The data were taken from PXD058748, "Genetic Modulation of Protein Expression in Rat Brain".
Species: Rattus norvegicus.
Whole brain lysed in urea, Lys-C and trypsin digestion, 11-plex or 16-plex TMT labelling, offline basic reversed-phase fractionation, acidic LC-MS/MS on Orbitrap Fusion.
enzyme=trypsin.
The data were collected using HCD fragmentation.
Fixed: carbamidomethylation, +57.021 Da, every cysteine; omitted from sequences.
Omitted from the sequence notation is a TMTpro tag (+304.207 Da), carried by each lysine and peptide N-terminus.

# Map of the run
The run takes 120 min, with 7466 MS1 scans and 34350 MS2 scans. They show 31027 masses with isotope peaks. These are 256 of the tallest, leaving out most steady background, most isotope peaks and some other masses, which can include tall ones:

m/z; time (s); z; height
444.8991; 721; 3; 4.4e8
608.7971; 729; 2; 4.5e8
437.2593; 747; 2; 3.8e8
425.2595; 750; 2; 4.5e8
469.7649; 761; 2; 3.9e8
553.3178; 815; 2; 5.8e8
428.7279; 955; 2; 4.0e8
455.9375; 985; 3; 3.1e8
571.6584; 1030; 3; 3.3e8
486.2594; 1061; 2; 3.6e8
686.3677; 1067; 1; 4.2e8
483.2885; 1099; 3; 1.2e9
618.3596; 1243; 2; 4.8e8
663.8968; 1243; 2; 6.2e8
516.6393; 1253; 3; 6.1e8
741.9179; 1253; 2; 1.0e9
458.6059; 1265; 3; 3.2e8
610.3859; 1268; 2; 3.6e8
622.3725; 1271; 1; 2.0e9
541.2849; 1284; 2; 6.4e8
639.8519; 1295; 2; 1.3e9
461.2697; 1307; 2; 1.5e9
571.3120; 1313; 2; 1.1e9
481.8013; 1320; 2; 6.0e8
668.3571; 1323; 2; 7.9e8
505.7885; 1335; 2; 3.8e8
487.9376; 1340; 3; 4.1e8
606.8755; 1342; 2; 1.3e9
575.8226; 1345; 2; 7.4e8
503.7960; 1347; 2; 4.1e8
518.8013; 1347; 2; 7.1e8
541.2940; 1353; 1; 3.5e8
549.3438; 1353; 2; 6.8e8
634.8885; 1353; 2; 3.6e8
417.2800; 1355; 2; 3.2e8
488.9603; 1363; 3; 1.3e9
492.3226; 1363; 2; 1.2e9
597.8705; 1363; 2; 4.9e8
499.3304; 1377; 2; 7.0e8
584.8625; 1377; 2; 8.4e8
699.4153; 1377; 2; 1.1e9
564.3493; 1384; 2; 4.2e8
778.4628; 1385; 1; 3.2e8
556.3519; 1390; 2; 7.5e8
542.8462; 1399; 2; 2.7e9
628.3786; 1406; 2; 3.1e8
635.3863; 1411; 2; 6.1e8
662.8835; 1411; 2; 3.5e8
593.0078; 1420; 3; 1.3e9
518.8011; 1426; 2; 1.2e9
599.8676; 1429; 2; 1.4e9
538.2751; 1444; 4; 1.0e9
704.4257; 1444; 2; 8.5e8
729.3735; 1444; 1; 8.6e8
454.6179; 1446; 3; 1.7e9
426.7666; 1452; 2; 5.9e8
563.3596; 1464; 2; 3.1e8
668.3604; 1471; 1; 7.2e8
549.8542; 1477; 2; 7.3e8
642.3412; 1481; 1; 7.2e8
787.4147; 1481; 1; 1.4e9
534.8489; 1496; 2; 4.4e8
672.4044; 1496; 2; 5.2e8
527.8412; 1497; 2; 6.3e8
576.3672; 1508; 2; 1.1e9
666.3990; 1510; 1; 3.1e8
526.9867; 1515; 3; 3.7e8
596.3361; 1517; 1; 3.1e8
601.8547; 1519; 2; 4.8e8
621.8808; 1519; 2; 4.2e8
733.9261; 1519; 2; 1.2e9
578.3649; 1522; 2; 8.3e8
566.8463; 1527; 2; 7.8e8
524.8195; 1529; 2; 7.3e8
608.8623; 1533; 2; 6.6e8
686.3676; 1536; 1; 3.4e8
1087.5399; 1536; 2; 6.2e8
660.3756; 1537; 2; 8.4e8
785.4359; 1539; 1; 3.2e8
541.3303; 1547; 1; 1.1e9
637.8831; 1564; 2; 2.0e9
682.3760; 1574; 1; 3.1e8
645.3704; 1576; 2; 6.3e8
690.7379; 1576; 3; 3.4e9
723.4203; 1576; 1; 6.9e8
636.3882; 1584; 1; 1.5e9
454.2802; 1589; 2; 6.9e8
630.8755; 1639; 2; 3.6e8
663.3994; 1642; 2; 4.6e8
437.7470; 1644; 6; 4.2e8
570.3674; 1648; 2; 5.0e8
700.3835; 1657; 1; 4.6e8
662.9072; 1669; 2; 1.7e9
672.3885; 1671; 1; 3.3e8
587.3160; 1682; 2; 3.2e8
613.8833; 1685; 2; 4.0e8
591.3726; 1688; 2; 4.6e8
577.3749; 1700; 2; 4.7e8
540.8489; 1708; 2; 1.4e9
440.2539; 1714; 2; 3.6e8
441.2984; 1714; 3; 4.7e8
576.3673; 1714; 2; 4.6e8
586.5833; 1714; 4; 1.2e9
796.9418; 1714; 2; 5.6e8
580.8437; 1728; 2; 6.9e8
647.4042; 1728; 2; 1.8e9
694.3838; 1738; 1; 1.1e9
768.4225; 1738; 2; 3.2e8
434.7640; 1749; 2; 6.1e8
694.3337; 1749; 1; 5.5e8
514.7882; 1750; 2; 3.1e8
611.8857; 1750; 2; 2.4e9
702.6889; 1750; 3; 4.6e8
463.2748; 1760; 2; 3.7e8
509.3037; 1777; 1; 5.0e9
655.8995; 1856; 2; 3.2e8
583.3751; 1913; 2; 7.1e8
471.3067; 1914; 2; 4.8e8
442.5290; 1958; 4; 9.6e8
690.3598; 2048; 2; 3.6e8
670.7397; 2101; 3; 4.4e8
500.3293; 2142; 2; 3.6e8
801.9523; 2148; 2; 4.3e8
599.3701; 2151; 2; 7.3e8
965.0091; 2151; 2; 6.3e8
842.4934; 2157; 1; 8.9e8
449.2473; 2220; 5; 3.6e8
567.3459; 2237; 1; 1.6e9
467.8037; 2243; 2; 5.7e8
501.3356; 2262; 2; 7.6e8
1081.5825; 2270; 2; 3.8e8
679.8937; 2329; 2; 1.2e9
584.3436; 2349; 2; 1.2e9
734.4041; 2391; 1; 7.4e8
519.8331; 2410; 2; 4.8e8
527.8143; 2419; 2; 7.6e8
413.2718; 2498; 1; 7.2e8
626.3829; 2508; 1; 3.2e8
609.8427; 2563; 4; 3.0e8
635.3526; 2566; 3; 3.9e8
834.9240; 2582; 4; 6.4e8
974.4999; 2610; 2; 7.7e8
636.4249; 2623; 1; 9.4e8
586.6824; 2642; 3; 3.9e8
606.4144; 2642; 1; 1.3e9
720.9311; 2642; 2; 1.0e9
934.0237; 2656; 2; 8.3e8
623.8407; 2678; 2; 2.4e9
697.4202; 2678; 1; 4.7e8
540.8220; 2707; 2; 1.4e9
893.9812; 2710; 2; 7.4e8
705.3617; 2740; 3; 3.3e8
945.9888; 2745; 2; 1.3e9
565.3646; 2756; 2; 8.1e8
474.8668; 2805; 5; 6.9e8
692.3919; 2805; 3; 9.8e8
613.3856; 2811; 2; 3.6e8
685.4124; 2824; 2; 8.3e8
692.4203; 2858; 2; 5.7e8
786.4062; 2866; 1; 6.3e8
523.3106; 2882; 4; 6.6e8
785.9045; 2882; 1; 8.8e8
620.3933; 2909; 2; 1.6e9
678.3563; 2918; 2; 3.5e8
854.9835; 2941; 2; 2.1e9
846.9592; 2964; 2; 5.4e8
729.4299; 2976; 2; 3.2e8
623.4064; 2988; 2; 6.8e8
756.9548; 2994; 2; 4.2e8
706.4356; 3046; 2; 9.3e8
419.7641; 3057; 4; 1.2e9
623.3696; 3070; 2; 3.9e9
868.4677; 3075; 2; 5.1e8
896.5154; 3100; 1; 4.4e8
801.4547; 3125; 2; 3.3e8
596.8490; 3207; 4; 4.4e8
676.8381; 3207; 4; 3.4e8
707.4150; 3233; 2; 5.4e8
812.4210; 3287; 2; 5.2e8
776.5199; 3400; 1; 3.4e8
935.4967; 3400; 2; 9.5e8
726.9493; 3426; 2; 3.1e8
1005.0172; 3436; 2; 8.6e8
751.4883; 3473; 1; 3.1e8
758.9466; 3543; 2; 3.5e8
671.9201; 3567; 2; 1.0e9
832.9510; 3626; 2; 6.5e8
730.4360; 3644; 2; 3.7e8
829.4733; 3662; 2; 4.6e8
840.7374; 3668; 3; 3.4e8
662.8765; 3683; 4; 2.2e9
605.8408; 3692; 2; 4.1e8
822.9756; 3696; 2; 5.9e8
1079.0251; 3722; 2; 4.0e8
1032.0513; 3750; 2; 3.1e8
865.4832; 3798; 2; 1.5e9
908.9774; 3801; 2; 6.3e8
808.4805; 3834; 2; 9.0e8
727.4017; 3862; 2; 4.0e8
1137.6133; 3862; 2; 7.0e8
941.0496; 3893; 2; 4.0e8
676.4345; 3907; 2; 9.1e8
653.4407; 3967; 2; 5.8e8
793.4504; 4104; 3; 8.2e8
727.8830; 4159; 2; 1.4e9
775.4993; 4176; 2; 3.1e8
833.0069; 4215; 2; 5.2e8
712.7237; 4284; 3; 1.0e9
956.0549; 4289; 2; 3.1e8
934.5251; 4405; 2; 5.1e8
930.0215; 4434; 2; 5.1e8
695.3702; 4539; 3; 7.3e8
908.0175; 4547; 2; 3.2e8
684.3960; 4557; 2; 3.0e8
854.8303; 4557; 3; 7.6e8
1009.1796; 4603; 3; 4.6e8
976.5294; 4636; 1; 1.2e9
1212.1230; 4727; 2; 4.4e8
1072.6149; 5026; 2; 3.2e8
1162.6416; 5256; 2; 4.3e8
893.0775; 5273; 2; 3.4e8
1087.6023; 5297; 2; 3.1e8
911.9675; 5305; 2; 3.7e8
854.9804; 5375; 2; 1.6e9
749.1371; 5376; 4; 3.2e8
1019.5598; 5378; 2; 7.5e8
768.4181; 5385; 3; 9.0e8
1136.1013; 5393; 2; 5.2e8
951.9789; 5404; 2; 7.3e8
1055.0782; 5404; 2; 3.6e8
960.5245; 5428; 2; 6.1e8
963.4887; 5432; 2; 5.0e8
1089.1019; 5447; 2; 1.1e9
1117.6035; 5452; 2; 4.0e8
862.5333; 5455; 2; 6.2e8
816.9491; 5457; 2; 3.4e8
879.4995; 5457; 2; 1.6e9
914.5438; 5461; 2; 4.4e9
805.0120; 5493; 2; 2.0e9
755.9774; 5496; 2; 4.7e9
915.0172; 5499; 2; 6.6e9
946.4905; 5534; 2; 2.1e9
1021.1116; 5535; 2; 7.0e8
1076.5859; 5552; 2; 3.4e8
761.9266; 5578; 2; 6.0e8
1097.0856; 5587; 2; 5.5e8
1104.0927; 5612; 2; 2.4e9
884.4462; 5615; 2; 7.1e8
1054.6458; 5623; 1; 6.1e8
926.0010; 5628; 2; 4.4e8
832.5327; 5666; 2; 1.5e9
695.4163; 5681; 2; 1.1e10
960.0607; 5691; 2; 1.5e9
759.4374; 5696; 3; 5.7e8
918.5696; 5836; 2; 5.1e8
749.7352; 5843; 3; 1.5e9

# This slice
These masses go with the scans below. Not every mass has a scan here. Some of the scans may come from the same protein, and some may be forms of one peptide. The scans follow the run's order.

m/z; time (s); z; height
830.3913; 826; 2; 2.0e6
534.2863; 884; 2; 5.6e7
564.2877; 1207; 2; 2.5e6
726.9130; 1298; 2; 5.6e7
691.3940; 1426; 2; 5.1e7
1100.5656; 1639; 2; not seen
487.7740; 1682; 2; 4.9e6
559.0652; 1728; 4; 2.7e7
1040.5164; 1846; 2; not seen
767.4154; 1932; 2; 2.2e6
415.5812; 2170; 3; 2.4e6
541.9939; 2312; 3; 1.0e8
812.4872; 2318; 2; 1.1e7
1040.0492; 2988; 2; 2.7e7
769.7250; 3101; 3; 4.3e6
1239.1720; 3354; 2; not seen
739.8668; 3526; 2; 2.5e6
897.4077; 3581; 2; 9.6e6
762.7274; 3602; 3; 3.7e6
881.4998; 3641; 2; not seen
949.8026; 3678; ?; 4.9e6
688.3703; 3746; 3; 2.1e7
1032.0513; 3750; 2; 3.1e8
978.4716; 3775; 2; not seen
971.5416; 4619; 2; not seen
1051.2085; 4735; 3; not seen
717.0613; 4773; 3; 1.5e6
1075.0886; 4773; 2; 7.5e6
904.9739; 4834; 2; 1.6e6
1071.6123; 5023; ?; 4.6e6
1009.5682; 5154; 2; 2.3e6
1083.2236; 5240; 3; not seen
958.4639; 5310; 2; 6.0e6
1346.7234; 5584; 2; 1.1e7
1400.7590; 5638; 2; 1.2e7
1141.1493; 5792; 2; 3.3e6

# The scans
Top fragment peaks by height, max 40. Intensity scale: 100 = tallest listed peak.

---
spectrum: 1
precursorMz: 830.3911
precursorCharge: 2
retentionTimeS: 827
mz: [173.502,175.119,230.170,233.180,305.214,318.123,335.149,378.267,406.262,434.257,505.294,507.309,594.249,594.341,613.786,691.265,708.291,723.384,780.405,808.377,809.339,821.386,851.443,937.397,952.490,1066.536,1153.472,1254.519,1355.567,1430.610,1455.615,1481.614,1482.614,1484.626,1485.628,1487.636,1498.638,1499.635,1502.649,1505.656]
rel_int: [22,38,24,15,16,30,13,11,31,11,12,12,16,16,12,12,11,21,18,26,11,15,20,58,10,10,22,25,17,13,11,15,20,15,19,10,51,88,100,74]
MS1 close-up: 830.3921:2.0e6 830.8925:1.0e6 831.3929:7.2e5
Assigned peaks: y_1 = 175.119, whole tag = 305.214, y_2-17 = 318.123, y_2 = 335.149, a_1 = 378.267, b_1 = 406.262, b_2 = 507.309, y_4 = 594.249, b_3 = 594.341, y_5-17 = 691.265, y_5 = 708.291, b_4 = 723.384, b_5 = 780.405, y_6 = 809.339, precursor-18^2+ = 821.386, b_6 = 851.443, y_8 = 937.397, b_7 = 952.490, b_8 = 1066.536, y_10 = 1153.472, y_11 = 1254.519
Peptide matches:
* TTSEGATNCVCR (prob. 0.99)

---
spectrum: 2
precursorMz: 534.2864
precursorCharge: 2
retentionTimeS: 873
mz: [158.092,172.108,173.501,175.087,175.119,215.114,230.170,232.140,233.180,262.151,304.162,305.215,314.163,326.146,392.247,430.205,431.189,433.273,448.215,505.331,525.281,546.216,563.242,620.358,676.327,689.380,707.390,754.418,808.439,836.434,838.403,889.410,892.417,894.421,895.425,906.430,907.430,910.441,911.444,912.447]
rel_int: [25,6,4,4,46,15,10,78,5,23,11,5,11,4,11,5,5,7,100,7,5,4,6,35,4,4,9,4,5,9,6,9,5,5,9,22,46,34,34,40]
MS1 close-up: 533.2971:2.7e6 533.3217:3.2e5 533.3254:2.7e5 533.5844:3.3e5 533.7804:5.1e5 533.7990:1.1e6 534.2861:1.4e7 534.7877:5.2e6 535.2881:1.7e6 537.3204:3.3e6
Assigned peaks: y_1-17 = 158.092, y_1 = 175.119, y_2-17 = 215.114, y_2 = 232.140, whole tag = 305.215, b_1 = 392.247, y_4-18 = 430.205, y_4-17 = 431.189, y_4 = 448.215, b_2 = 505.331, precursor-18^2+ = 525.281, y_5-17 = 546.216, y_5 = 563.242, b_3 = 620.358, y_6 = 676.327, b_4-18 = 689.380, b_4 = 707.390, a_5 = 808.439, b_5 = 836.434
Peptide matches:
* SLDSEGR (prob. 0.50)
* SIDSEGR (prob. 0.50)
I/L variants: identical fragment masses.

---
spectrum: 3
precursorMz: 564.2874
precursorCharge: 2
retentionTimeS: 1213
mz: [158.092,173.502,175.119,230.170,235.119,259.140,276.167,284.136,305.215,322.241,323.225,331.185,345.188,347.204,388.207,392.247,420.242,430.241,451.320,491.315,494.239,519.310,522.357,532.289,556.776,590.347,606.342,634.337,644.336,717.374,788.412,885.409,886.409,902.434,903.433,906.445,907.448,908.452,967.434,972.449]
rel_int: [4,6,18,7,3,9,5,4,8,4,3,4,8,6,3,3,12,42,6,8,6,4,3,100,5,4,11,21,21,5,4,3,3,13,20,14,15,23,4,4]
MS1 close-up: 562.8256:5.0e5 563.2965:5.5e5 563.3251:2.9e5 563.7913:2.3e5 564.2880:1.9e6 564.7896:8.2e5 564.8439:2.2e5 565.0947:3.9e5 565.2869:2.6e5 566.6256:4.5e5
Assigned peaks: y_1-17 = 158.092, y_1 = 175.119, y_2-17 = 259.140, y_2 = 276.167, whole tag = 305.215, y_3 = 347.204, a_1 = 392.247, b_1 = 420.242, y_4-64 = 430.241, a_2 = 491.315, y_4 = 494.239, b_2 = 519.310, precursor-64^2+ = 532.289, a_3 = 606.342, b_3 = 634.337, y_6-64 = 644.336, b_4-64 = 717.374, b_5-64 = 788.412
Peptide matches:
* DVDM[Oxidation]ATR (prob. 0.99)

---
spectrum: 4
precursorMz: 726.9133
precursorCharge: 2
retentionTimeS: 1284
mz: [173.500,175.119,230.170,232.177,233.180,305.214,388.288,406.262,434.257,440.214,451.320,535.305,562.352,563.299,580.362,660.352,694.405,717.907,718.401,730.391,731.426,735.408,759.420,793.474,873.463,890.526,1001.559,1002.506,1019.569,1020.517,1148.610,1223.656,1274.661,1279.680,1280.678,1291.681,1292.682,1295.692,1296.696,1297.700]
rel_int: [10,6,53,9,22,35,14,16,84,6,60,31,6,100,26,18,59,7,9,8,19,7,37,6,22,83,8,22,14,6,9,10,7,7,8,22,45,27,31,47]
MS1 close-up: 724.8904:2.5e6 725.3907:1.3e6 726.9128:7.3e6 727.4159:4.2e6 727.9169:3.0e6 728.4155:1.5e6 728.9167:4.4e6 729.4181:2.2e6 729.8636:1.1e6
Assigned peaks: whole tag = 305.214, a_1 = 406.262, b_1 = 434.257, int. EPVN = 440.214, y_1 = 451.320, a_2 = 535.305, y_2-18 = 562.352, b_2 = 563.299, y_2 = 580.362, b_3 = 660.352, y_3 = 694.405, precursor-18^2+ = 717.907, precursor-17^2+ = 718.401, a_4 = 731.426, b_4 = 759.420, y_4 = 793.474, b_5 = 873.463, y_5 = 890.526, y_6-18 = 1001.559, b_6 = 1002.506, y_6 = 1019.569
Peptide matches:
* EEPVNEK (prob. 0.99)

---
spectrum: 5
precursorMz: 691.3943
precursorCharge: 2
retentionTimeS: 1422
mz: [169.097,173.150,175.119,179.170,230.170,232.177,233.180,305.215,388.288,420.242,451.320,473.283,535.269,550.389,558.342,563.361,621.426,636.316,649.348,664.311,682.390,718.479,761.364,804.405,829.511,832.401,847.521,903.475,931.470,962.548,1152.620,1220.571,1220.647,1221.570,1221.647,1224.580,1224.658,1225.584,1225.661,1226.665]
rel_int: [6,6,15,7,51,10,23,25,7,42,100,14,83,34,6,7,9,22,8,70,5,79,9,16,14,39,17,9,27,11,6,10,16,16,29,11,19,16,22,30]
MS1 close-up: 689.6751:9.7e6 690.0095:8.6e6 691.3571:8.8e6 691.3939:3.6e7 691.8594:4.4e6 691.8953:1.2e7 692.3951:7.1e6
Assigned peaks: int. PA = 169.097, whole tag = 305.215, b_1 = 420.242, y_1 = 451.320, b_2 = 535.269, y_2 = 550.389, y_3 = 621.426, a_3 = 636.316, b_3 = 664.311, precursor-18^2+ = 682.390, y_4 = 718.479, b_4 = 761.364, a_5 = 804.405, y_5-18 = 829.511, b_5 = 832.401, y_5 = 847.521, a_6 = 903.475, b_6 = 931.470, y_6 = 962.548
Peptide matches:
* DDEPAVK (prob. 0.99)

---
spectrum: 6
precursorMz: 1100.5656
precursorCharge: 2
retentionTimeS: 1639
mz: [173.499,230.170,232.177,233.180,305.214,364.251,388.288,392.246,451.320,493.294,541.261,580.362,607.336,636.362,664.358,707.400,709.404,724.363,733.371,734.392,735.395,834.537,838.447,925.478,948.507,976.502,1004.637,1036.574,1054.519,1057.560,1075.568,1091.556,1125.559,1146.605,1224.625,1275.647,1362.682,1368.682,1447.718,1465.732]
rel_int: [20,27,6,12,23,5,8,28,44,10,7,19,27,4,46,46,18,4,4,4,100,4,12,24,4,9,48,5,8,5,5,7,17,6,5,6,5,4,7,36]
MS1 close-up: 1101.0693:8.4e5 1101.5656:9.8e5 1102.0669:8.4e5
Assigned peaks: whole tag = 305.214, a_1 = 364.251, b_1 = 392.246, y_1 = 451.320, b_2 = 493.294, int. PGSVAE = 541.261, y_2 = 580.362, b_3 = 607.336, a_4 = 636.362, b_4 = 664.358, a_5 = 707.400, y_3 = 709.404, y_11-18^2+ = 724.363, y_11^2+ = 733.371, b_5 = 735.395, y_4 = 838.447, y_5 = 925.478, a_8 = 948.507, b_8 = 976.502, y_6 = 1054.519, b_9-18 = 1057.560, b_9 = 1075.568, precursor-18^2+ = 1091.556, y_7 = 1125.559, b_10 = 1146.605, y_8 = 1224.625, b_11 = 1275.647, b_12 = 1362.682, y_10 = 1368.682, y_11-18 = 1447.718, y_11 = 1465.732
Peptide matches:
* STNGAPGSVAESEEEK (prob. 0.99)

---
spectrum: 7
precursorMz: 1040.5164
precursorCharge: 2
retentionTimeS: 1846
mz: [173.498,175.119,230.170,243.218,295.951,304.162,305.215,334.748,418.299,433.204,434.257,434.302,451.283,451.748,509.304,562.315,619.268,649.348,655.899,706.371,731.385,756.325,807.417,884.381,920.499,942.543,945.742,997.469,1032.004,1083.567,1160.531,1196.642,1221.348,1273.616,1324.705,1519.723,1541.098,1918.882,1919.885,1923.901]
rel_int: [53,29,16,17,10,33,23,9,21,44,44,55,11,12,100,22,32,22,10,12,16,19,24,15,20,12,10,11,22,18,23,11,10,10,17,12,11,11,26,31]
Assigned peaks: y_1 = 175.119, y_2 = 304.162, whole tag = 305.215, y_3 = 433.204, b_1 = 434.257, b_2 = 562.315, y_5 = 619.268, b_3 = 649.348, b_4 = 706.371, b_10^2+ = 731.385, y_6 = 756.325, b_5 = 807.417, y_7 = 884.381, b_6 = 920.499, y_8 = 997.469, precursor-17^2+ = 1032.004, b_7 = 1083.567, y_9 = 1160.531, b_8 = 1196.642, y_10 = 1273.616, b_9 = 1324.705
Peptide matches:
* EQSGTIYLQHADEER (prob. 0.99)

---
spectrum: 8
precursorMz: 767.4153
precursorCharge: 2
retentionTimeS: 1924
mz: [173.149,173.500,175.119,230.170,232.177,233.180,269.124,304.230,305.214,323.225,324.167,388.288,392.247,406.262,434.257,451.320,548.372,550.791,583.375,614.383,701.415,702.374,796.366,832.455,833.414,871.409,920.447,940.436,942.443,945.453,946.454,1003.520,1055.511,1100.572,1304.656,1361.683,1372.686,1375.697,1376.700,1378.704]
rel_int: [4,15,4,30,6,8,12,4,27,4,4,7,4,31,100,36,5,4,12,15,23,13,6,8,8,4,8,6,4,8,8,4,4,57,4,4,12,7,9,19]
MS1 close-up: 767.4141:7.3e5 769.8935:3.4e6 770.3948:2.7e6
Assigned peaks: int. PGN = 269.124, whole tag = 305.214, a_1 = 406.262, b_1 = 434.257, y_1 = 451.320, y_7^2+ = 550.791, y_2 = 614.383, y_3 = 701.415, b_4 = 702.374, y_4 = 832.455, b_5 = 833.414, b_6 = 920.447, y_6 = 1003.520, y_7 = 1100.572
Peptide matches:
* EPGNMSYK (prob. 0.99)

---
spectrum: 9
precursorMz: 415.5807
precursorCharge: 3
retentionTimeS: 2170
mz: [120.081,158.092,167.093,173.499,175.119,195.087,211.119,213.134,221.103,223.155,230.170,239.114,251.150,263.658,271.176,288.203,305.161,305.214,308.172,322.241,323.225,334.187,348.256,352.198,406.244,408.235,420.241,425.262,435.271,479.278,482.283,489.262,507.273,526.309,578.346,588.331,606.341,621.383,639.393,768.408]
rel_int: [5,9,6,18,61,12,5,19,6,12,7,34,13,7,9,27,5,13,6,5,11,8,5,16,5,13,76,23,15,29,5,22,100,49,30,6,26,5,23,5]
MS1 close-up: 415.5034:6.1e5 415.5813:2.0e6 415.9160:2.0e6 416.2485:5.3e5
Assigned peaks: y_1-17 = 158.092, y_1 = 175.119, int. TH-28 = 211.119, y_3^2+ = 213.134, int. TH-18 = 221.103, int. HL-28 = 223.155, int. TH = 239.114, int. HL = 251.150, y_4^2+ = 263.658, y_2-17 = 271.176, y_2 = 288.203, whole tag = 305.214, int. LTH-18 = 334.187, int. LTH = 352.198, y_3-17 = 408.235, b_1 = 420.241, y_3 = 425.262, b_2-18 = 489.262, b_2 = 507.273, y_4 = 526.309, a_3 = 578.346, b_3-18 = 588.331, b_3 = 606.341, y_5-18 = 621.383, y_5 = 639.393
Peptide matches:
* DSVLTHLR (prob. 0.99)

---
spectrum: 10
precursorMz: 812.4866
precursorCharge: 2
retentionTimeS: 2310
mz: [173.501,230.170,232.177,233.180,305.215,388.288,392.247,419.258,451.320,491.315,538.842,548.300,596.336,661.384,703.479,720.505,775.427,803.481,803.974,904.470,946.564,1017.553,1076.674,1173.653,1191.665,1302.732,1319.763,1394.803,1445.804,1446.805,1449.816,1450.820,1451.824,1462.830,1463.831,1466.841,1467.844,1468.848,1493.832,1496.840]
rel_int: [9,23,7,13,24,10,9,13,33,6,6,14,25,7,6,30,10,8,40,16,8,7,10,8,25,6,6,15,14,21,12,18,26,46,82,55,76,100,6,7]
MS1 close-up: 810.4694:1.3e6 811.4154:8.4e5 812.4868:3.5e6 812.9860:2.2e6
Assigned peaks: whole tag = 305.215, b_1 = 419.258, y_1 = 451.320, y_6^2+ = 538.842, b_2 = 548.300, b_3 = 661.384, y_3-17 = 703.479, y_3 = 720.505, b_4 = 775.427, precursor-18^2+ = 803.481, precursor-17^2+ = 803.974, b_5 = 904.470, y_5-17 = 946.564, b_6 = 1017.553, y_6 = 1076.674, b_7 = 1173.653
Peptide matches:
* NELNELRK (prob. 0.99)

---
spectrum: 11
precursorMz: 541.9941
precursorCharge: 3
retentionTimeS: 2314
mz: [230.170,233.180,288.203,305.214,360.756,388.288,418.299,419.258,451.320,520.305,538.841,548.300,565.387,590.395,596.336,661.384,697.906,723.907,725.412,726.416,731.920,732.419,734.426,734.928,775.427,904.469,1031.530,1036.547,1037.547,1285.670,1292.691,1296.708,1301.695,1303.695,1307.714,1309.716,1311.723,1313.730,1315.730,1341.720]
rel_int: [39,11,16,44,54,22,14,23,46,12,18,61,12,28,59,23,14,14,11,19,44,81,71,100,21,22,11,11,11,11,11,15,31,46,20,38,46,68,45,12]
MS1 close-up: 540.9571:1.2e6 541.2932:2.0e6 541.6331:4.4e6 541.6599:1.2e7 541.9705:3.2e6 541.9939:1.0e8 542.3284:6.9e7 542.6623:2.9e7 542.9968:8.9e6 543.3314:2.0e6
Same neutral mass as scan 10, at another charge and at about the same time. The peaks in common include that scan's b_1, b_2, b_3, b_4, b_5, y_1 and y_6^2+.
Assigned peaks: whole tag = 305.214, y_3^2+ = 360.756, b_1 = 419.258, y_1 = 451.320, a_2 = 520.305, y_6^2+ = 538.841, b_2 = 548.300, y_2-17 = 590.395, b_3 = 661.384, b_4 = 775.427, b_5 = 904.469
Peptide matches:
* NELNELRK (prob. 0.99)

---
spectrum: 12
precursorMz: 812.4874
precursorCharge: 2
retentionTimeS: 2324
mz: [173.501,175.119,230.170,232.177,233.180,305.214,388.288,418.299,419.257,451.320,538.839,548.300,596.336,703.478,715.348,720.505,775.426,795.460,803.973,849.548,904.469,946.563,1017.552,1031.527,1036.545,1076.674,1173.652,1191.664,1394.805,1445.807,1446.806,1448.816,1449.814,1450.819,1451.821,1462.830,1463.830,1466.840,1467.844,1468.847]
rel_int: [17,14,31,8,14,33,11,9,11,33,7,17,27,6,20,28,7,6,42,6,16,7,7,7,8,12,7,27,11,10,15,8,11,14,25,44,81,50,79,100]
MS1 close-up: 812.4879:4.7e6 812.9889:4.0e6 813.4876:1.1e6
The same neutral mass as scan 11, at another charge and at about the same time. The peaks in common include that scan's b_1, b_2, b_4, b_5, y_1 and y_6^2+.
Assigned peaks: whole tag = 305.214, b_1 = 419.257, y_1 = 451.320, y_6^2+ = 538.839, b_2 = 548.300, y_3-17 = 703.478, y_3 = 720.505, b_4 = 775.426, precursor-17^2+ = 803.973, y_4 = 849.548, b_5 = 904.469, y_5-17 = 946.563, b_6 = 1017.552, y_6 = 1076.674, b_7 = 1173.652
Peptide matches:
* NELNELRK (prob. 0.99)

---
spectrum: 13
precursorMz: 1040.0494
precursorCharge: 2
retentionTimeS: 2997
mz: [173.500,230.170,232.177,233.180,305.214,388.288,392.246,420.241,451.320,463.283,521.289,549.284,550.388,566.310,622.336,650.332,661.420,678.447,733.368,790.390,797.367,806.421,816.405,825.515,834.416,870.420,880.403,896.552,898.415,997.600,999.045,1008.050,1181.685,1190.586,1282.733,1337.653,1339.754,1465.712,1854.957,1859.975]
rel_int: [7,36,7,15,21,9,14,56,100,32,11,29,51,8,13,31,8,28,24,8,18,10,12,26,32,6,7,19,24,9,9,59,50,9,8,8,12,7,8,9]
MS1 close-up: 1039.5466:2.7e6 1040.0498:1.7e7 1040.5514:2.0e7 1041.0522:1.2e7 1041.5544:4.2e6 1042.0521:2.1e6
Assigned peaks: whole tag = 305.214, a_1 = 392.246, b_1 = 420.241, y_1 = 451.320, a_2 = 521.289, b_2 = 549.284, y_2 = 550.388, a_3 = 622.336, b_3 = 650.332, y_3-17 = 661.420, y_3 = 678.447, b_4-64 = 733.368, b_4 = 797.367, y_4 = 825.515, b_5-64 = 834.416, a_5 = 870.420, b_5-18 = 880.403, y_5 = 896.552, b_5 = 898.415, y_6 = 997.600, precursor-64^2+ = 1008.050, y_8 = 1181.685, b_9-64 = 1190.586, y_9 = 1282.733, b_10-64 = 1337.653, b_11-64 = 1465.712
Peptide matches:
* DETM[Oxidation]TPSTAFQVK (prob. 0.99)

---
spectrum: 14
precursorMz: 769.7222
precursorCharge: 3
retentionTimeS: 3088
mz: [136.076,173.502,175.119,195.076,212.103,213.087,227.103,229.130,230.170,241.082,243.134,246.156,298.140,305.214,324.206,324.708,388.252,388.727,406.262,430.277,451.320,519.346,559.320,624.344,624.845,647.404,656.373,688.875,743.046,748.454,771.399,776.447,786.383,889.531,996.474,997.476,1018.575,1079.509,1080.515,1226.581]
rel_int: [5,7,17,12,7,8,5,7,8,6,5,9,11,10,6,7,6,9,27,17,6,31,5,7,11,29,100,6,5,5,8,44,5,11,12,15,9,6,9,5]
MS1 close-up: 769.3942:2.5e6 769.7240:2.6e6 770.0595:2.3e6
Assigned peaks: y_1 = 175.119, int. DP = 213.087, int. PE = 227.103, y_2-17 = 229.130, int. EL = 243.134, y_2 = 246.156, int. PEA = 298.140, whole tag = 305.214, b_1 = 406.262, y_4 = 430.277, b_2 = 519.346, y_5 = 559.320, b_3 = 647.404, y_6 = 656.373, a_4 = 748.454, y_7 = 771.399, b_4 = 776.447, b_5 = 889.531, y_9-17 = 996.474, y_9-17 isotope = 997.476, b_6 = 1018.575
Peptide matches:
* TLQELEEM[Oxidation]QNDPEAIAR (prob. 0.99)

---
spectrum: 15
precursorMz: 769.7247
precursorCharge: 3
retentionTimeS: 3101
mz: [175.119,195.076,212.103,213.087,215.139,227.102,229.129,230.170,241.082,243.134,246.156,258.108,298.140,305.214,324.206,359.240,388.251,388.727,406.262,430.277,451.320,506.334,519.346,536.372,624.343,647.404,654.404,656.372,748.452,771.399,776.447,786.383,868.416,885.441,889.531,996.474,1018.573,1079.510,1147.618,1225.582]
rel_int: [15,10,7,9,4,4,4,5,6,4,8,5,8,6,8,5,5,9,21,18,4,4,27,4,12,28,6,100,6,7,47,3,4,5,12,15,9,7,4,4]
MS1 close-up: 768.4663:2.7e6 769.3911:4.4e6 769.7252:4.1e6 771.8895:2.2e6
Same precursor as scan 14 and at about the same time. Shared peaks include that scan's b_4, b_5, b_6, y_1, y_2, y_4, y_6 and y_7.
Assigned peaks: y_1 = 175.119, int. DP = 213.087, int. EL-28 = 215.139, int. PE = 227.102, y_2-17 = 229.129, int. EL = 243.134, y_2 = 246.156, int. QE = 258.108, int. PEA = 298.140, whole tag = 305.214, y_3 = 359.240, b_1 = 406.262, y_4 = 430.277, b_2 = 519.346, b_3 = 647.404, y_6 = 656.372, a_4 = 748.452, y_7 = 771.399, b_4 = 776.447, y_8-17 = 868.416, y_8 = 885.441, b_5 = 889.531, y_9-17 = 996.474, b_6 = 1018.573, b_7 = 1147.618, y_11-64 = 1225.582
Peptide matches:
* TLQELEEM[Oxidation]QNDPEAIAR (prob. 0.90)

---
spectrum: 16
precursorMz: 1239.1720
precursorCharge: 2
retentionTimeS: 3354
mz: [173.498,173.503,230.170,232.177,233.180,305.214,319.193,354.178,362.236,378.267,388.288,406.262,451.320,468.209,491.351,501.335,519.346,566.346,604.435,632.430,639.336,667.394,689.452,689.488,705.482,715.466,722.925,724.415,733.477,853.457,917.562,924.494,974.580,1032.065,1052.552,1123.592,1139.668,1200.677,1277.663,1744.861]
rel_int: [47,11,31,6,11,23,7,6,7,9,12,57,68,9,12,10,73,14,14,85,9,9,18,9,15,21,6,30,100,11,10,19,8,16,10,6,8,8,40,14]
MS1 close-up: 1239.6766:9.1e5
Assigned peaks: whole tag = 305.214, int. PGAQ = 354.178, a_1 = 378.267, b_1 = 406.262, y_1 = 451.320, int. PSGPE = 468.209, a_2 = 491.351, b_2-18 = 501.335, b_2 = 519.346, y_2 = 566.346, a_3 = 604.435, b_3 = 632.430, y_10^2+ = 639.336, y_3 = 667.394, a_4 = 705.482, b_4-18 = 715.466, y_4 = 724.415, b_4 = 733.477, y_5 = 853.457, b_6 = 917.562, y_6 = 924.494, b_7 = 974.580, y_7 = 1052.552, y_8 = 1123.592, b_9 = 1200.677, y_10 = 1277.663, y_15 = 1744.861
Peptide matches:
* TLLTPSGPEPGAQAEGTDK (prob. 0.99)

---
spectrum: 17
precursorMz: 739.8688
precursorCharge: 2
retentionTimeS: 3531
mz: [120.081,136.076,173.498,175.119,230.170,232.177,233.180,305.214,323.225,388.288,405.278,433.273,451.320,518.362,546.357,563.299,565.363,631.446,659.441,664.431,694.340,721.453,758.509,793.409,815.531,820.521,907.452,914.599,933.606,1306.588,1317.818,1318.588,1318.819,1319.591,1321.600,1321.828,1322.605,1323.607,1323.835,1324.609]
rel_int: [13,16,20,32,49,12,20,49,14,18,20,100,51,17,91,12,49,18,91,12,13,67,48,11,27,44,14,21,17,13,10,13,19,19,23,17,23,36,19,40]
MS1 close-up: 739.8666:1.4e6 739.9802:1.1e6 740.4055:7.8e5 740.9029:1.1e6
Assigned peaks: imm. F = 120.081, imm. Y = 136.076, y_1 = 175.119, whole tag = 305.214, b_2 = 563.299, b_3 = 694.340, b_4 = 793.409, b_5 = 907.452
Peptide matches:
* EEMVNYFSR (prob. 0.90)
Likely co-fragmented peptide: QLIVGVNK (2+, m/z 739.98): y_1 = 451.320, b_2 = 546.357, y_2 = 565.363, b_3 = 659.441, y_3 = 664.431, y_4 = 721.453, b_4 = 758.509, b_5 = 815.531, y_5 = 820.521, b_6 = 914.599, y_6 = 933.606

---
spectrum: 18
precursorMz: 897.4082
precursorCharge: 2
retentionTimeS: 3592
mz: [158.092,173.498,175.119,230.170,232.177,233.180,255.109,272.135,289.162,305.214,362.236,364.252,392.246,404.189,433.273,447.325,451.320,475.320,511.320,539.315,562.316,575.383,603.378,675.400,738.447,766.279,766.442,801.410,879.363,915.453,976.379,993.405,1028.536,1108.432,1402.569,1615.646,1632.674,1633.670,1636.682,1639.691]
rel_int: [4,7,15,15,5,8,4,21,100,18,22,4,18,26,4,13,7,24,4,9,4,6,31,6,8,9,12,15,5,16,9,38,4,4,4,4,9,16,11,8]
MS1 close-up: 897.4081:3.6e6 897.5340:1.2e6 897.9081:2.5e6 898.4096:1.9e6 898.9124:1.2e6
Assigned peaks: y_1-17 = 158.092, y_1 = 175.119, y_2-17 = 272.135, y_2 = 289.162, whole tag = 305.214, a_1 = 364.252, b_1 = 392.246, y_3 = 404.189, a_2 = 511.320, b_2 = 539.315, y_6 = 766.279, b_4 = 801.410, y_7 = 879.363, b_5 = 915.453, y_8-17 = 976.379, y_8 = 993.405, b_6 = 1028.536, y_9 = 1108.432, y_11 = 1402.569
Peptide matches:
* SFFDNISCDDNR (prob. 0.99)

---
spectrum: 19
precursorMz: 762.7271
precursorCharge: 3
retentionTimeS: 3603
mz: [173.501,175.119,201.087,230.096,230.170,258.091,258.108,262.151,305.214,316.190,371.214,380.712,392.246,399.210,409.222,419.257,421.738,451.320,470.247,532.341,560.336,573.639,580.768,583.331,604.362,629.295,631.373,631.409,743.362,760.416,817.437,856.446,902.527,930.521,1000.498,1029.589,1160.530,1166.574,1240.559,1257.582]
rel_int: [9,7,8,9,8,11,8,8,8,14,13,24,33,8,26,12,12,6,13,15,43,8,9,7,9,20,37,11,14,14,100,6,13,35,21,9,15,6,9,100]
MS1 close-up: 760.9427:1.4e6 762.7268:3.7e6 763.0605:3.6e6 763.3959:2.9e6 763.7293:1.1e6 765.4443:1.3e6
Assigned peaks: y_1 = 175.119, int. AE = 201.087, int. PC-28 = 230.096, int. PC = 258.091, int. AEG = 258.108, y_2 = 262.151, whole tag = 305.214, b_1 = 392.246, y_3 = 399.210, int. IAHS = 409.222, y_4 = 470.247, a_3 = 532.341, b_3 = 560.336, y_10^2+ = 580.768, y_5 = 583.331, y_11^2+ = 629.295, b_4 = 631.373, y_6 = 743.362, b_5 = 760.416, b_6 = 817.437, y_7 = 856.446, a_7 = 902.527, b_7 = 930.521, y_9 = 1000.498, b_8 = 1029.589, y_10 = 1160.530, y_11-17 = 1240.559, y_11 = 1257.582
Peptide matches:
* SPAAEGLVPCGSLCIAHSR (prob. 0.99)

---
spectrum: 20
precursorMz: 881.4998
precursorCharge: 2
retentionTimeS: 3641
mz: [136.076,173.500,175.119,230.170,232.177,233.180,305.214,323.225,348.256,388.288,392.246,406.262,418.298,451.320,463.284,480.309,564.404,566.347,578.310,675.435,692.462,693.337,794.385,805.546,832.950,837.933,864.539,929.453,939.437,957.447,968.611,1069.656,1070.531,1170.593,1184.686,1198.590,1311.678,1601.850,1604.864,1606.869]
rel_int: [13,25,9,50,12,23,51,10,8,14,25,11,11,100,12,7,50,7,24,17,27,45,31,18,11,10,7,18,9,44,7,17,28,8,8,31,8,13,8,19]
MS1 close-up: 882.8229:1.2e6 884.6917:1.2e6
Assigned peaks: imm. Y = 136.076, whole tag = 305.214, b_1 = 392.246, y_1 = 451.320, b_2 = 463.284, y_2 = 564.404, b_3 = 578.310, y_3-17 = 675.435, y_3 = 692.462, b_4 = 693.337, b_5 = 794.385, y_4 = 805.546, a_6 = 929.453, b_6-18 = 939.437, b_6 = 957.447, y_5 = 968.611, y_6 = 1069.656, b_7 = 1070.531, a_8 = 1170.593, y_7 = 1184.686, b_8 = 1198.590, b_9 = 1311.678
Peptide matches:
* SADDTYLQLK (prob. 0.99)

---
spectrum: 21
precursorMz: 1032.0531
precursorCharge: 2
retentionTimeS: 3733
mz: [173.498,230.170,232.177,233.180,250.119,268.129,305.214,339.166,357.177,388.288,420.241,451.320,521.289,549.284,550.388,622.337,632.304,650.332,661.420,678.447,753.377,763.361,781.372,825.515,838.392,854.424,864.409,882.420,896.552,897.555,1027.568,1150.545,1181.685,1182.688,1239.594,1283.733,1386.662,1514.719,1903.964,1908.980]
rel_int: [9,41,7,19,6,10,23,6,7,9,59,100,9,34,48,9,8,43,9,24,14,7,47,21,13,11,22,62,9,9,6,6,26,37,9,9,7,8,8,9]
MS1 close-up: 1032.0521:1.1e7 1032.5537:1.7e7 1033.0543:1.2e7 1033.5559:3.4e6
Against scan 13, the neutral mass is about 15.99 Da lighter. Recurring here: scan 13's b_2, b_3, y_1, y_2, y_3, y_4, y_5 and y_8. Shifted by that mass: that scan's b_4 to 781.372, b_5 to 882.420.
Assigned peaks: whole tag = 305.214, int. PSTA = 357.177, b_1 = 420.241, y_1 = 451.320, a_2 = 521.289, b_2 = 549.284, y_2 = 550.388, a_3 = 622.337, int. PSTAFQ = 632.304, b_3 = 650.332, y_3-17 = 661.420, y_3 = 678.447, a_4 = 753.377, b_4-18 = 763.361, b_4 = 781.372, y_4 = 825.515, a_5 = 854.424, b_5-18 = 864.409, b_5 = 882.420, y_5 = 896.552, y_5 isotope = 897.555, y_8 = 1181.685, y_8 isotope = 1182.688
Peptide matches:
* DETMTPSTAFQVK (prob. 0.99)

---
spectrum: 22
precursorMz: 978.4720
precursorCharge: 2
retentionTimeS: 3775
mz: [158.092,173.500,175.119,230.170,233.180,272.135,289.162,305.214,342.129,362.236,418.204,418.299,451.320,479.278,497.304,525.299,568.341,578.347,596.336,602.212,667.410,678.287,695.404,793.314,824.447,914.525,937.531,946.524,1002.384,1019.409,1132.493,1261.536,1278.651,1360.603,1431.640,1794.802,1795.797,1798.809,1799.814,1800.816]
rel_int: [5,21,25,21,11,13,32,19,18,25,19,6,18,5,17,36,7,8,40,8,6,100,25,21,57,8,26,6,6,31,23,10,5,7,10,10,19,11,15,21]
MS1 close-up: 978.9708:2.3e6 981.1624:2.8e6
Assigned peaks: y_1-17 = 158.092, y_1 = 175.119, y_2-17 = 272.135, y_2 = 289.162, whole tag = 305.214, int. PED = 342.129, b_1 = 362.236, y_3 = 418.204, a_2 = 497.304, b_2 = 525.299, a_3 = 568.341, b_3 = 596.336, int. PEDME = 602.212, a_4 = 667.410, y_5 = 678.287, b_4 = 695.404, y_6 = 793.314, b_5 = 824.447, b_6 = 937.531, y_8-17 = 1002.384, y_8 = 1019.409, y_9 = 1132.493, y_10 = 1261.536, b_9 = 1278.651, y_11 = 1360.603, y_12 = 1431.640
Peptide matches:
* GYAVELPEDMEENR (prob. 0.99)

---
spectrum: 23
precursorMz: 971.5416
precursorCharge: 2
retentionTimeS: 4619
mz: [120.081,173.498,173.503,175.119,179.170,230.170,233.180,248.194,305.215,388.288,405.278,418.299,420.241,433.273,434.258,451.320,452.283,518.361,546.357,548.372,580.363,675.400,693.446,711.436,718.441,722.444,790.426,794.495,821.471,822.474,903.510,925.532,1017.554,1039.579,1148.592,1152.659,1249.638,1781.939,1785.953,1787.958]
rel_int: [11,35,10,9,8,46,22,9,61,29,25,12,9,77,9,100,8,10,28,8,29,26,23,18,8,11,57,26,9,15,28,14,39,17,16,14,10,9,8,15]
Assigned peaks: whole tag = 305.215, a_1 = 405.278, b_1 = 433.273, y_1 = 451.320, a_2 = 518.361, b_2 = 546.357, y_2 = 580.363, b_3 = 675.400, y_3 = 693.446, b_4 = 790.426, y_4 = 794.495, b_5 = 903.510, y_5 = 925.532, b_6 = 1017.554, y_6 = 1039.579, b_7 = 1148.592, y_7 = 1152.659, b_8 = 1249.638
Peptide matches:
* QIEDLNMTLEK (prob. 0.99)

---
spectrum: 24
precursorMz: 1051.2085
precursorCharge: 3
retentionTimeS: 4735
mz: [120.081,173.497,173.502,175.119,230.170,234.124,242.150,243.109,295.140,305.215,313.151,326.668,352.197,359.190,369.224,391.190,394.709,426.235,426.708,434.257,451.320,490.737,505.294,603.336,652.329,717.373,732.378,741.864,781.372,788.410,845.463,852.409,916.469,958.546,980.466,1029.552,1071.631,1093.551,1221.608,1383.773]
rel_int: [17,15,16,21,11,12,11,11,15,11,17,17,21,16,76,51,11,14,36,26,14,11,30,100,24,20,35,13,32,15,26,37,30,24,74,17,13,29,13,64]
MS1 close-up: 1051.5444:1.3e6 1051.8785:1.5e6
Assigned peaks: imm. F = 120.081, y_1 = 175.119, int. QI = 242.150, int. QN = 243.109, int. PSQ-18 = 295.140, whole tag = 305.215, int. PSQ = 313.151, y_3-17 = 352.197, y_3 = 369.224, int. PSQL = 426.235, b_1 = 434.257, b_2 = 505.294, y_5 = 603.336, b_3 = 652.329, b_4-64 = 717.373, y_6 = 732.378, b_4 = 781.372, b_5-64 = 788.410, y_7 = 845.463, b_5 = 852.409, b_6-64 = 916.469, y_8 = 958.546, b_6 = 980.466, b_7-64 = 1029.552, y_9 = 1071.631, b_7 = 1093.551, b_8 = 1221.608, y_12 = 1383.773
Peptide matches:
* EAM[Oxidation]EAQIQNFGQTPSQLLIEPHPPR (prob. 0.99)

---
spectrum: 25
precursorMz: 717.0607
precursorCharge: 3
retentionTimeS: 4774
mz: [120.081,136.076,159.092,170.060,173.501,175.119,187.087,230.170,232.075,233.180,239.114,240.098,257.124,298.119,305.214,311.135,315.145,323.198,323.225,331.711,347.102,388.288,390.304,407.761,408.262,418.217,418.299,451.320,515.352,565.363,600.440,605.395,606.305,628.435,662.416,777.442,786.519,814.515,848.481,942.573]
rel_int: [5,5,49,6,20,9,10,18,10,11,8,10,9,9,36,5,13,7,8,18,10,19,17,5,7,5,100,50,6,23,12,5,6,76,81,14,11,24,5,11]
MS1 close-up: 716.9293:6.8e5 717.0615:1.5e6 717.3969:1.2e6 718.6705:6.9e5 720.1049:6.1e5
Assigned peaks: imm. W = 159.092, int. AC = 232.075, int. QQ = 257.124, whole tag = 305.214, int. WQ = 315.145, y_3-17^2+ = 323.198, y_3^2+ = 331.711, int. CAD = 347.102, a_1 = 390.304, b_1 = 418.299, y_1 = 451.320, b_2 = 515.352, y_2 = 565.363, a_3 = 600.440, b_3 = 628.435, y_3 = 662.416, y_4 = 777.442, a_4 = 786.519, b_4 = 814.515, y_5 = 848.481, b_5 = 942.573
Peptide matches:
* LPLWQQACADPNK (prob. 0.99)

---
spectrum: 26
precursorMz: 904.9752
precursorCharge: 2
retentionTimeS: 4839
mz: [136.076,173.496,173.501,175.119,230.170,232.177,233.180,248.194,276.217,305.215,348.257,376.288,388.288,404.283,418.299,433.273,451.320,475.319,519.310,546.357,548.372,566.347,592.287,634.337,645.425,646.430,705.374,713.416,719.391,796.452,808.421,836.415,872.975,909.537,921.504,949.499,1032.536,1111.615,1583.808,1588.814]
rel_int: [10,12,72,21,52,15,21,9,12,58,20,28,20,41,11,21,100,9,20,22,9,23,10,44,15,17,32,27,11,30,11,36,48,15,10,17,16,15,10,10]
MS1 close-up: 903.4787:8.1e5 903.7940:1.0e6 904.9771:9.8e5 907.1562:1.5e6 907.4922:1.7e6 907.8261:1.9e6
Assigned peaks: whole tag = 305.215, a_1 = 376.288, b_1 = 404.283, y_1 = 451.320, b_2 = 519.310, y_2 = 566.347, b_3 = 634.337, b_4 = 705.374, y_3 = 713.416, y_4-64 = 796.452, a_5 = 808.421, b_5 = 836.415, precursor-64^2+ = 872.975, y_5-64 = 909.537, a_6 = 921.504, b_6 = 949.499, b_7-64 = 1032.536, y_7-64 = 1111.615
Peptide matches:
* VDDAMLM[Oxidation]FDK (prob. 0.99)

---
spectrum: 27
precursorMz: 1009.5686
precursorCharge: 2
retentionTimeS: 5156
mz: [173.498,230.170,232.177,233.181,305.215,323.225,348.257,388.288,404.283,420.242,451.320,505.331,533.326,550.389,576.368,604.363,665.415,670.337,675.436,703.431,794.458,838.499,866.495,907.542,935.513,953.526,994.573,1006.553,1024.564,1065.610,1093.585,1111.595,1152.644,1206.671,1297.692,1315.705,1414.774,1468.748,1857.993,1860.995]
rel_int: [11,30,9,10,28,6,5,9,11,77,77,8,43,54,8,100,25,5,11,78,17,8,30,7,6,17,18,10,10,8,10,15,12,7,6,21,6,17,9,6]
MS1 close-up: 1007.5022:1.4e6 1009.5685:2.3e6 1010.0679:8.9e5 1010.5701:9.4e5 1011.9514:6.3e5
Assigned peaks: whole tag = 305.215, b_1 = 420.242, y_1 = 451.320, a_2 = 505.331, b_2 = 533.326, y_2 = 550.389, a_3 = 576.368, b_3 = 604.363, y_3 = 665.415, a_4 = 675.436, b_4 = 703.431, y_4 = 794.458, a_5 = 838.499, b_5 = 866.495, y_5 = 907.542, b_6-18 = 935.513, b_6 = 953.526, y_6 = 994.573, b_7-18 = 1006.553, b_7 = 1024.564, y_7 = 1065.610, b_8-18 = 1093.585, b_8 = 1111.595, y_8 = 1152.644, b_9-18 = 1206.671, y_9-18 = 1297.692, y_9 = 1315.705, y_10 = 1414.774, b_11 = 1468.748
Peptide matches:
* DLAVYSASLEDVK (prob. 0.99)

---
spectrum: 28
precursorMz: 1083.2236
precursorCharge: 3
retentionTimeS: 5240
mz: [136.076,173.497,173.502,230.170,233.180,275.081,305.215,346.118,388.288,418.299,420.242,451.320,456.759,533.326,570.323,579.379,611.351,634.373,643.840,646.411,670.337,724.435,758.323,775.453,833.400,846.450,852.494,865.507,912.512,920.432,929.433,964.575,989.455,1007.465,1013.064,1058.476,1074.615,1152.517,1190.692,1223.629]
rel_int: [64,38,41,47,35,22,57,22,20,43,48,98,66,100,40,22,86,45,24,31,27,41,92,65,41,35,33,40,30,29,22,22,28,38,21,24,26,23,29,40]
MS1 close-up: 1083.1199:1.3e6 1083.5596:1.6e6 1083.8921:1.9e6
Assigned peaks: whole tag = 305.215, b_1 = 420.242, y_1 = 451.320, b_5^2+ = 456.759, b_2 = 533.326, b_7^2+ = 570.323, y_2 = 611.351, b_8^2+ = 643.840, b_3 = 646.411, y_3 = 724.435, b_4 = 775.453, y_4 = 852.494, b_5 = 912.512, y_7 = 1190.692
Peptide matches:
* DIIEHLNM[Oxidation]AGGPADTSDPLQQICK (prob. 0.99)

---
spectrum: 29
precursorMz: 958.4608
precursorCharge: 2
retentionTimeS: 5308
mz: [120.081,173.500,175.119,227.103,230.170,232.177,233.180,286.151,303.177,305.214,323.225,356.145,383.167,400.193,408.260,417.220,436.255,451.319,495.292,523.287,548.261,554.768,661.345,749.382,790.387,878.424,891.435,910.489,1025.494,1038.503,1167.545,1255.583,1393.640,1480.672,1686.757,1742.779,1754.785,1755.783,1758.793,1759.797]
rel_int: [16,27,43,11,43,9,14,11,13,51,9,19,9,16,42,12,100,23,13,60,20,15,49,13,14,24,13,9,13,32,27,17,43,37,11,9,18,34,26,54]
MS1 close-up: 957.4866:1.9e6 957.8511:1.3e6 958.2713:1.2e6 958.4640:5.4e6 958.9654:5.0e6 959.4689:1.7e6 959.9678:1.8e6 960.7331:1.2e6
Assigned peaks: imm. F = 120.081, y_1 = 175.119, int. PE = 227.103, y_2-17 = 286.151, y_2 = 303.177, whole tag = 305.214, int. PEE = 356.145, y_3-17 = 400.193, a_1 = 408.260, y_3 = 417.220, b_1 = 436.255, a_2 = 495.292, b_2 = 523.287, y_4 = 548.261, y_5 = 661.345, b_4 = 749.382, y_6 = 790.387, b_5 = 878.424, y_7 = 891.435, b_6 = 1025.494, y_8 = 1038.503, y_9 = 1167.545, b_8 = 1255.583, y_11 = 1393.640, y_12 = 1480.672
Peptide matches:
* MSPEEFTEIMNQR (prob. 0.99)

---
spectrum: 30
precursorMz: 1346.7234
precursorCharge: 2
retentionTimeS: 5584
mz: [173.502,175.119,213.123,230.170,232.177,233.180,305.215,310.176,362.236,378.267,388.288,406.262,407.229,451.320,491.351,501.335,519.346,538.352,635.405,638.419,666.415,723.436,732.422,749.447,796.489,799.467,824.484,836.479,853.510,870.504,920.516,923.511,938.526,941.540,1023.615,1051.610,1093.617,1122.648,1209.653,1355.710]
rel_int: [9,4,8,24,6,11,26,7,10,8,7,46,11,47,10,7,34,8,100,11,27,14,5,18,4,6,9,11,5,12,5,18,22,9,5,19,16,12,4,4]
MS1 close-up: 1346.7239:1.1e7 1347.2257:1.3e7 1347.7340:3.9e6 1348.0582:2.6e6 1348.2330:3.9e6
Assigned peaks: whole tag = 305.215, a_1 = 378.267, b_1 = 406.262, y_1 = 451.320, a_2 = 491.351, b_2-18 = 501.335, b_2 = 519.346, y_2 = 538.352, y_3 = 635.405, a_3 = 638.419, b_3 = 666.415, b_4 = 723.436, y_4-17 = 732.422, y_4 = 749.447, a_5 = 796.489, b_5 = 824.484, y_5 = 836.479, b_6-18 = 920.516, y_6 = 923.511, b_6 = 938.526, a_7 = 1023.615, b_7 = 1051.610, y_8 = 1093.617, b_8 = 1122.648, y_10 = 1355.710
Peptide matches:
* TLFGTNLASQFDGLSSNPSK (prob. 0.99)

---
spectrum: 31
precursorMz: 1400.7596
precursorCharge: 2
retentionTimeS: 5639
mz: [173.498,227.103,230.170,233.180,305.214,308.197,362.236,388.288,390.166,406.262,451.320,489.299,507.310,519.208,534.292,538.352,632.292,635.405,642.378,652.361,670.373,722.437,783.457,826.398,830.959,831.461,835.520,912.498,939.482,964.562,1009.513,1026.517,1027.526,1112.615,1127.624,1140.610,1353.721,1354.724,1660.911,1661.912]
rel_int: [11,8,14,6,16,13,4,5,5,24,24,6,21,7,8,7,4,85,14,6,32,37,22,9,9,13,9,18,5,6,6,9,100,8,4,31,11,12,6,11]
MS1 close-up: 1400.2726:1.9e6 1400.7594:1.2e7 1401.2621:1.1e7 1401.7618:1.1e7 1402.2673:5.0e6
Assigned peaks: int. PE = 227.103, whole tag = 305.214, int. LPP = 308.197, int. PEY = 390.166, b_1 = 406.262, y_1 = 451.320, b_2-18 = 489.299, b_2 = 507.310, int. PEYE = 519.208, int. PPLPE = 534.292, y_2 = 538.352, int. PEYEL = 632.292, y_3 = 635.405, a_3 = 642.378, b_3-18 = 652.361, b_3 = 670.373, y_4 = 722.437, b_4 = 783.457, y_12^2+ = 830.959, y_12^2+ isotope = 831.461, y_5 = 835.520, b_5 = 912.498, y_6 = 964.562, b_6-18 = 1009.513, b_6 = 1027.526, a_7 = 1112.615, y_7 = 1127.624, b_7 = 1140.610, y_9 = 1353.721, y_9 isotope = 1354.724, y_12 = 1660.911, y_12 isotope = 1661.912
Peptide matches:
* TTYLEDLPPLPEYELSPSK (prob. 0.99)

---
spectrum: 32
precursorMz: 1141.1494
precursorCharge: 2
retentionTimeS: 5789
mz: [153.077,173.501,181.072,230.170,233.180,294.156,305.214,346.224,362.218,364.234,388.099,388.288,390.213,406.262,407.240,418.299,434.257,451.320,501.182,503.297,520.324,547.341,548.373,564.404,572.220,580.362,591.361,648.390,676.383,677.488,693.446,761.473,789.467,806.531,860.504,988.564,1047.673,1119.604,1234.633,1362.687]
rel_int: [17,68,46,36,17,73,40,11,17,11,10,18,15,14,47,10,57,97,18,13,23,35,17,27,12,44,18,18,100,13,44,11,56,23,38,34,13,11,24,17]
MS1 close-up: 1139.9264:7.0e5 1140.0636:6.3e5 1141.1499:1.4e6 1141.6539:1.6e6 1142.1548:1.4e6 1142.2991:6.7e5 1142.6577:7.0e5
Assigned peaks: whole tag = 305.214, a_1 = 406.262, b_1 = 434.257, y_1 = 451.320, b_2 = 547.341, y_2 = 580.362, a_3 = 648.390, b_3 = 676.383, y_3 = 693.446, a_4 = 761.473, b_4 = 789.467, y_4 = 806.531, b_5 = 860.504, b_6 = 988.564, y_6 = 1047.673, b_7 = 1119.604, b_8 = 1234.633, b_9 = 1362.687
Peptide matches:
* ELEIAQMDQLLLEK (prob. 0.99)

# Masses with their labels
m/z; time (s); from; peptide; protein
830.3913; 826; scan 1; TTSEGATNCVCR; Ephb2
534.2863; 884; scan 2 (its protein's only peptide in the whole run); SLDSEGR (I or L uncertain); Ankrd50 (rests on one peptide)
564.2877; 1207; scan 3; DVDM[Oxidation]ATR; Trio
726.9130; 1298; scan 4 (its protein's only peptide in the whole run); EEPVNEK; Afg3l2 (rests on one peptide)
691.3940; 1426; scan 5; DDEPAVK; Cryzl1
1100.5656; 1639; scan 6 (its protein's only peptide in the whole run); STNGAPGSVAESEEEK; Zfp385b (rests on one peptide)
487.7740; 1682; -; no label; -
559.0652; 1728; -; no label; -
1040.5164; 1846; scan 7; EQSGTIYLQHADEER; Nup62
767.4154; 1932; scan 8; EPGNMSYK; Htt
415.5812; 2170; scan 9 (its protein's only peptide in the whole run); DSVLTHLR; Abcg1 (rests on one peptide)
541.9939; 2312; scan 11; NELNELRK; Myo5a
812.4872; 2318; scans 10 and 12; NELNELRK; Myo5a
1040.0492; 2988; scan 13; DETM[Oxidation]TPSTAFQVK; Cntn1
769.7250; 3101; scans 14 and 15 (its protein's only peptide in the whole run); TLQELEEM[Oxidation]QNDPEAIAR; Vps37c (rests on one peptide)
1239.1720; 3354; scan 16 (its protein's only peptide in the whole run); TLLTPSGPEPGAQAEGTDK; Adcy8 (rests on one peptide)
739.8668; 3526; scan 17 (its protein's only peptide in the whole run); EEMVNYFSR; Naa35 (rests on one peptide)
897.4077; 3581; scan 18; SFFDNISCDDNR; Lsm14a
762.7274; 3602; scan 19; SPAAEGLVPCGSLCIAHSR; Trio
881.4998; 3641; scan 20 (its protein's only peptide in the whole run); SADDTYLQLK; Plekha7 (rests on one peptide)
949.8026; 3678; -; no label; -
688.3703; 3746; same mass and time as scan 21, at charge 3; DETMTPSTAFQVK; Cntn1
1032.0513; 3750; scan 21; DETMTPSTAFQVK; Cntn1
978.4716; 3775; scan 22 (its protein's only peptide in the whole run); GYAVELPEDMEENR; Tdrkh (rests on one peptide)
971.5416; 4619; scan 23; QIEDLNMTLEK; Specc1l
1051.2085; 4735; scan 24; EAM[Oxidation]EAQIQNFGQTPSQLLIEPHPPR; Nbea
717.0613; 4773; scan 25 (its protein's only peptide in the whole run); LPLWQQACADPNK; Baiap2 (rests on one peptide)
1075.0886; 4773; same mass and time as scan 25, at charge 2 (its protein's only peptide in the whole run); LPLWQQACADPNK; Baiap2 (rests on one peptide)
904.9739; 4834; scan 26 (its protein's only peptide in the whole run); VDDAMLM[Oxidation]FDK; Msi1 (rests on one peptide)
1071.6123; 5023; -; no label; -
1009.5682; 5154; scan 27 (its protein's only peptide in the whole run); DLAVYSASLEDVK; Tsc2 (rests on one peptide)
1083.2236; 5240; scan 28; DIIEHLNM[Oxidation]AGGPADTSDPLQQICK; Nup62
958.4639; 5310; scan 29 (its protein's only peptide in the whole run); MSPEEFTEIMNQR; Hmgcs2 (rests on one peptide)
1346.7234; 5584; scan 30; TLFGTNLASQFDGLSSNPSK; Htt
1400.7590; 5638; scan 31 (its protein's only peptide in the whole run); TTYLEDLPPLPEYELSPSK; Grsf1 (rests on one peptide)
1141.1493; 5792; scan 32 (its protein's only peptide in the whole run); ELEIAQMDQLLLEK; Golgb1 (rests on one peptide)

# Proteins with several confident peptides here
- Scans 3 and 19: 2 peptides of Triple functional domain protein (Trio, F1M0Z1). These scans cover residues 871-877 and 1704-1722 of its 3100 residues.
- Scans 7 and 28: 2 peptides of Nuclear pore glycoprotein p62 (Nup62, P17955). These scans cover residues 419-433 and 456-479 of its 525 residues.
- Scans 8 and 30: 2 peptides of Huntingtin (Htt, P51111). These scans cover residues 1289-1308 and 2574-2581 of its 3110 residues.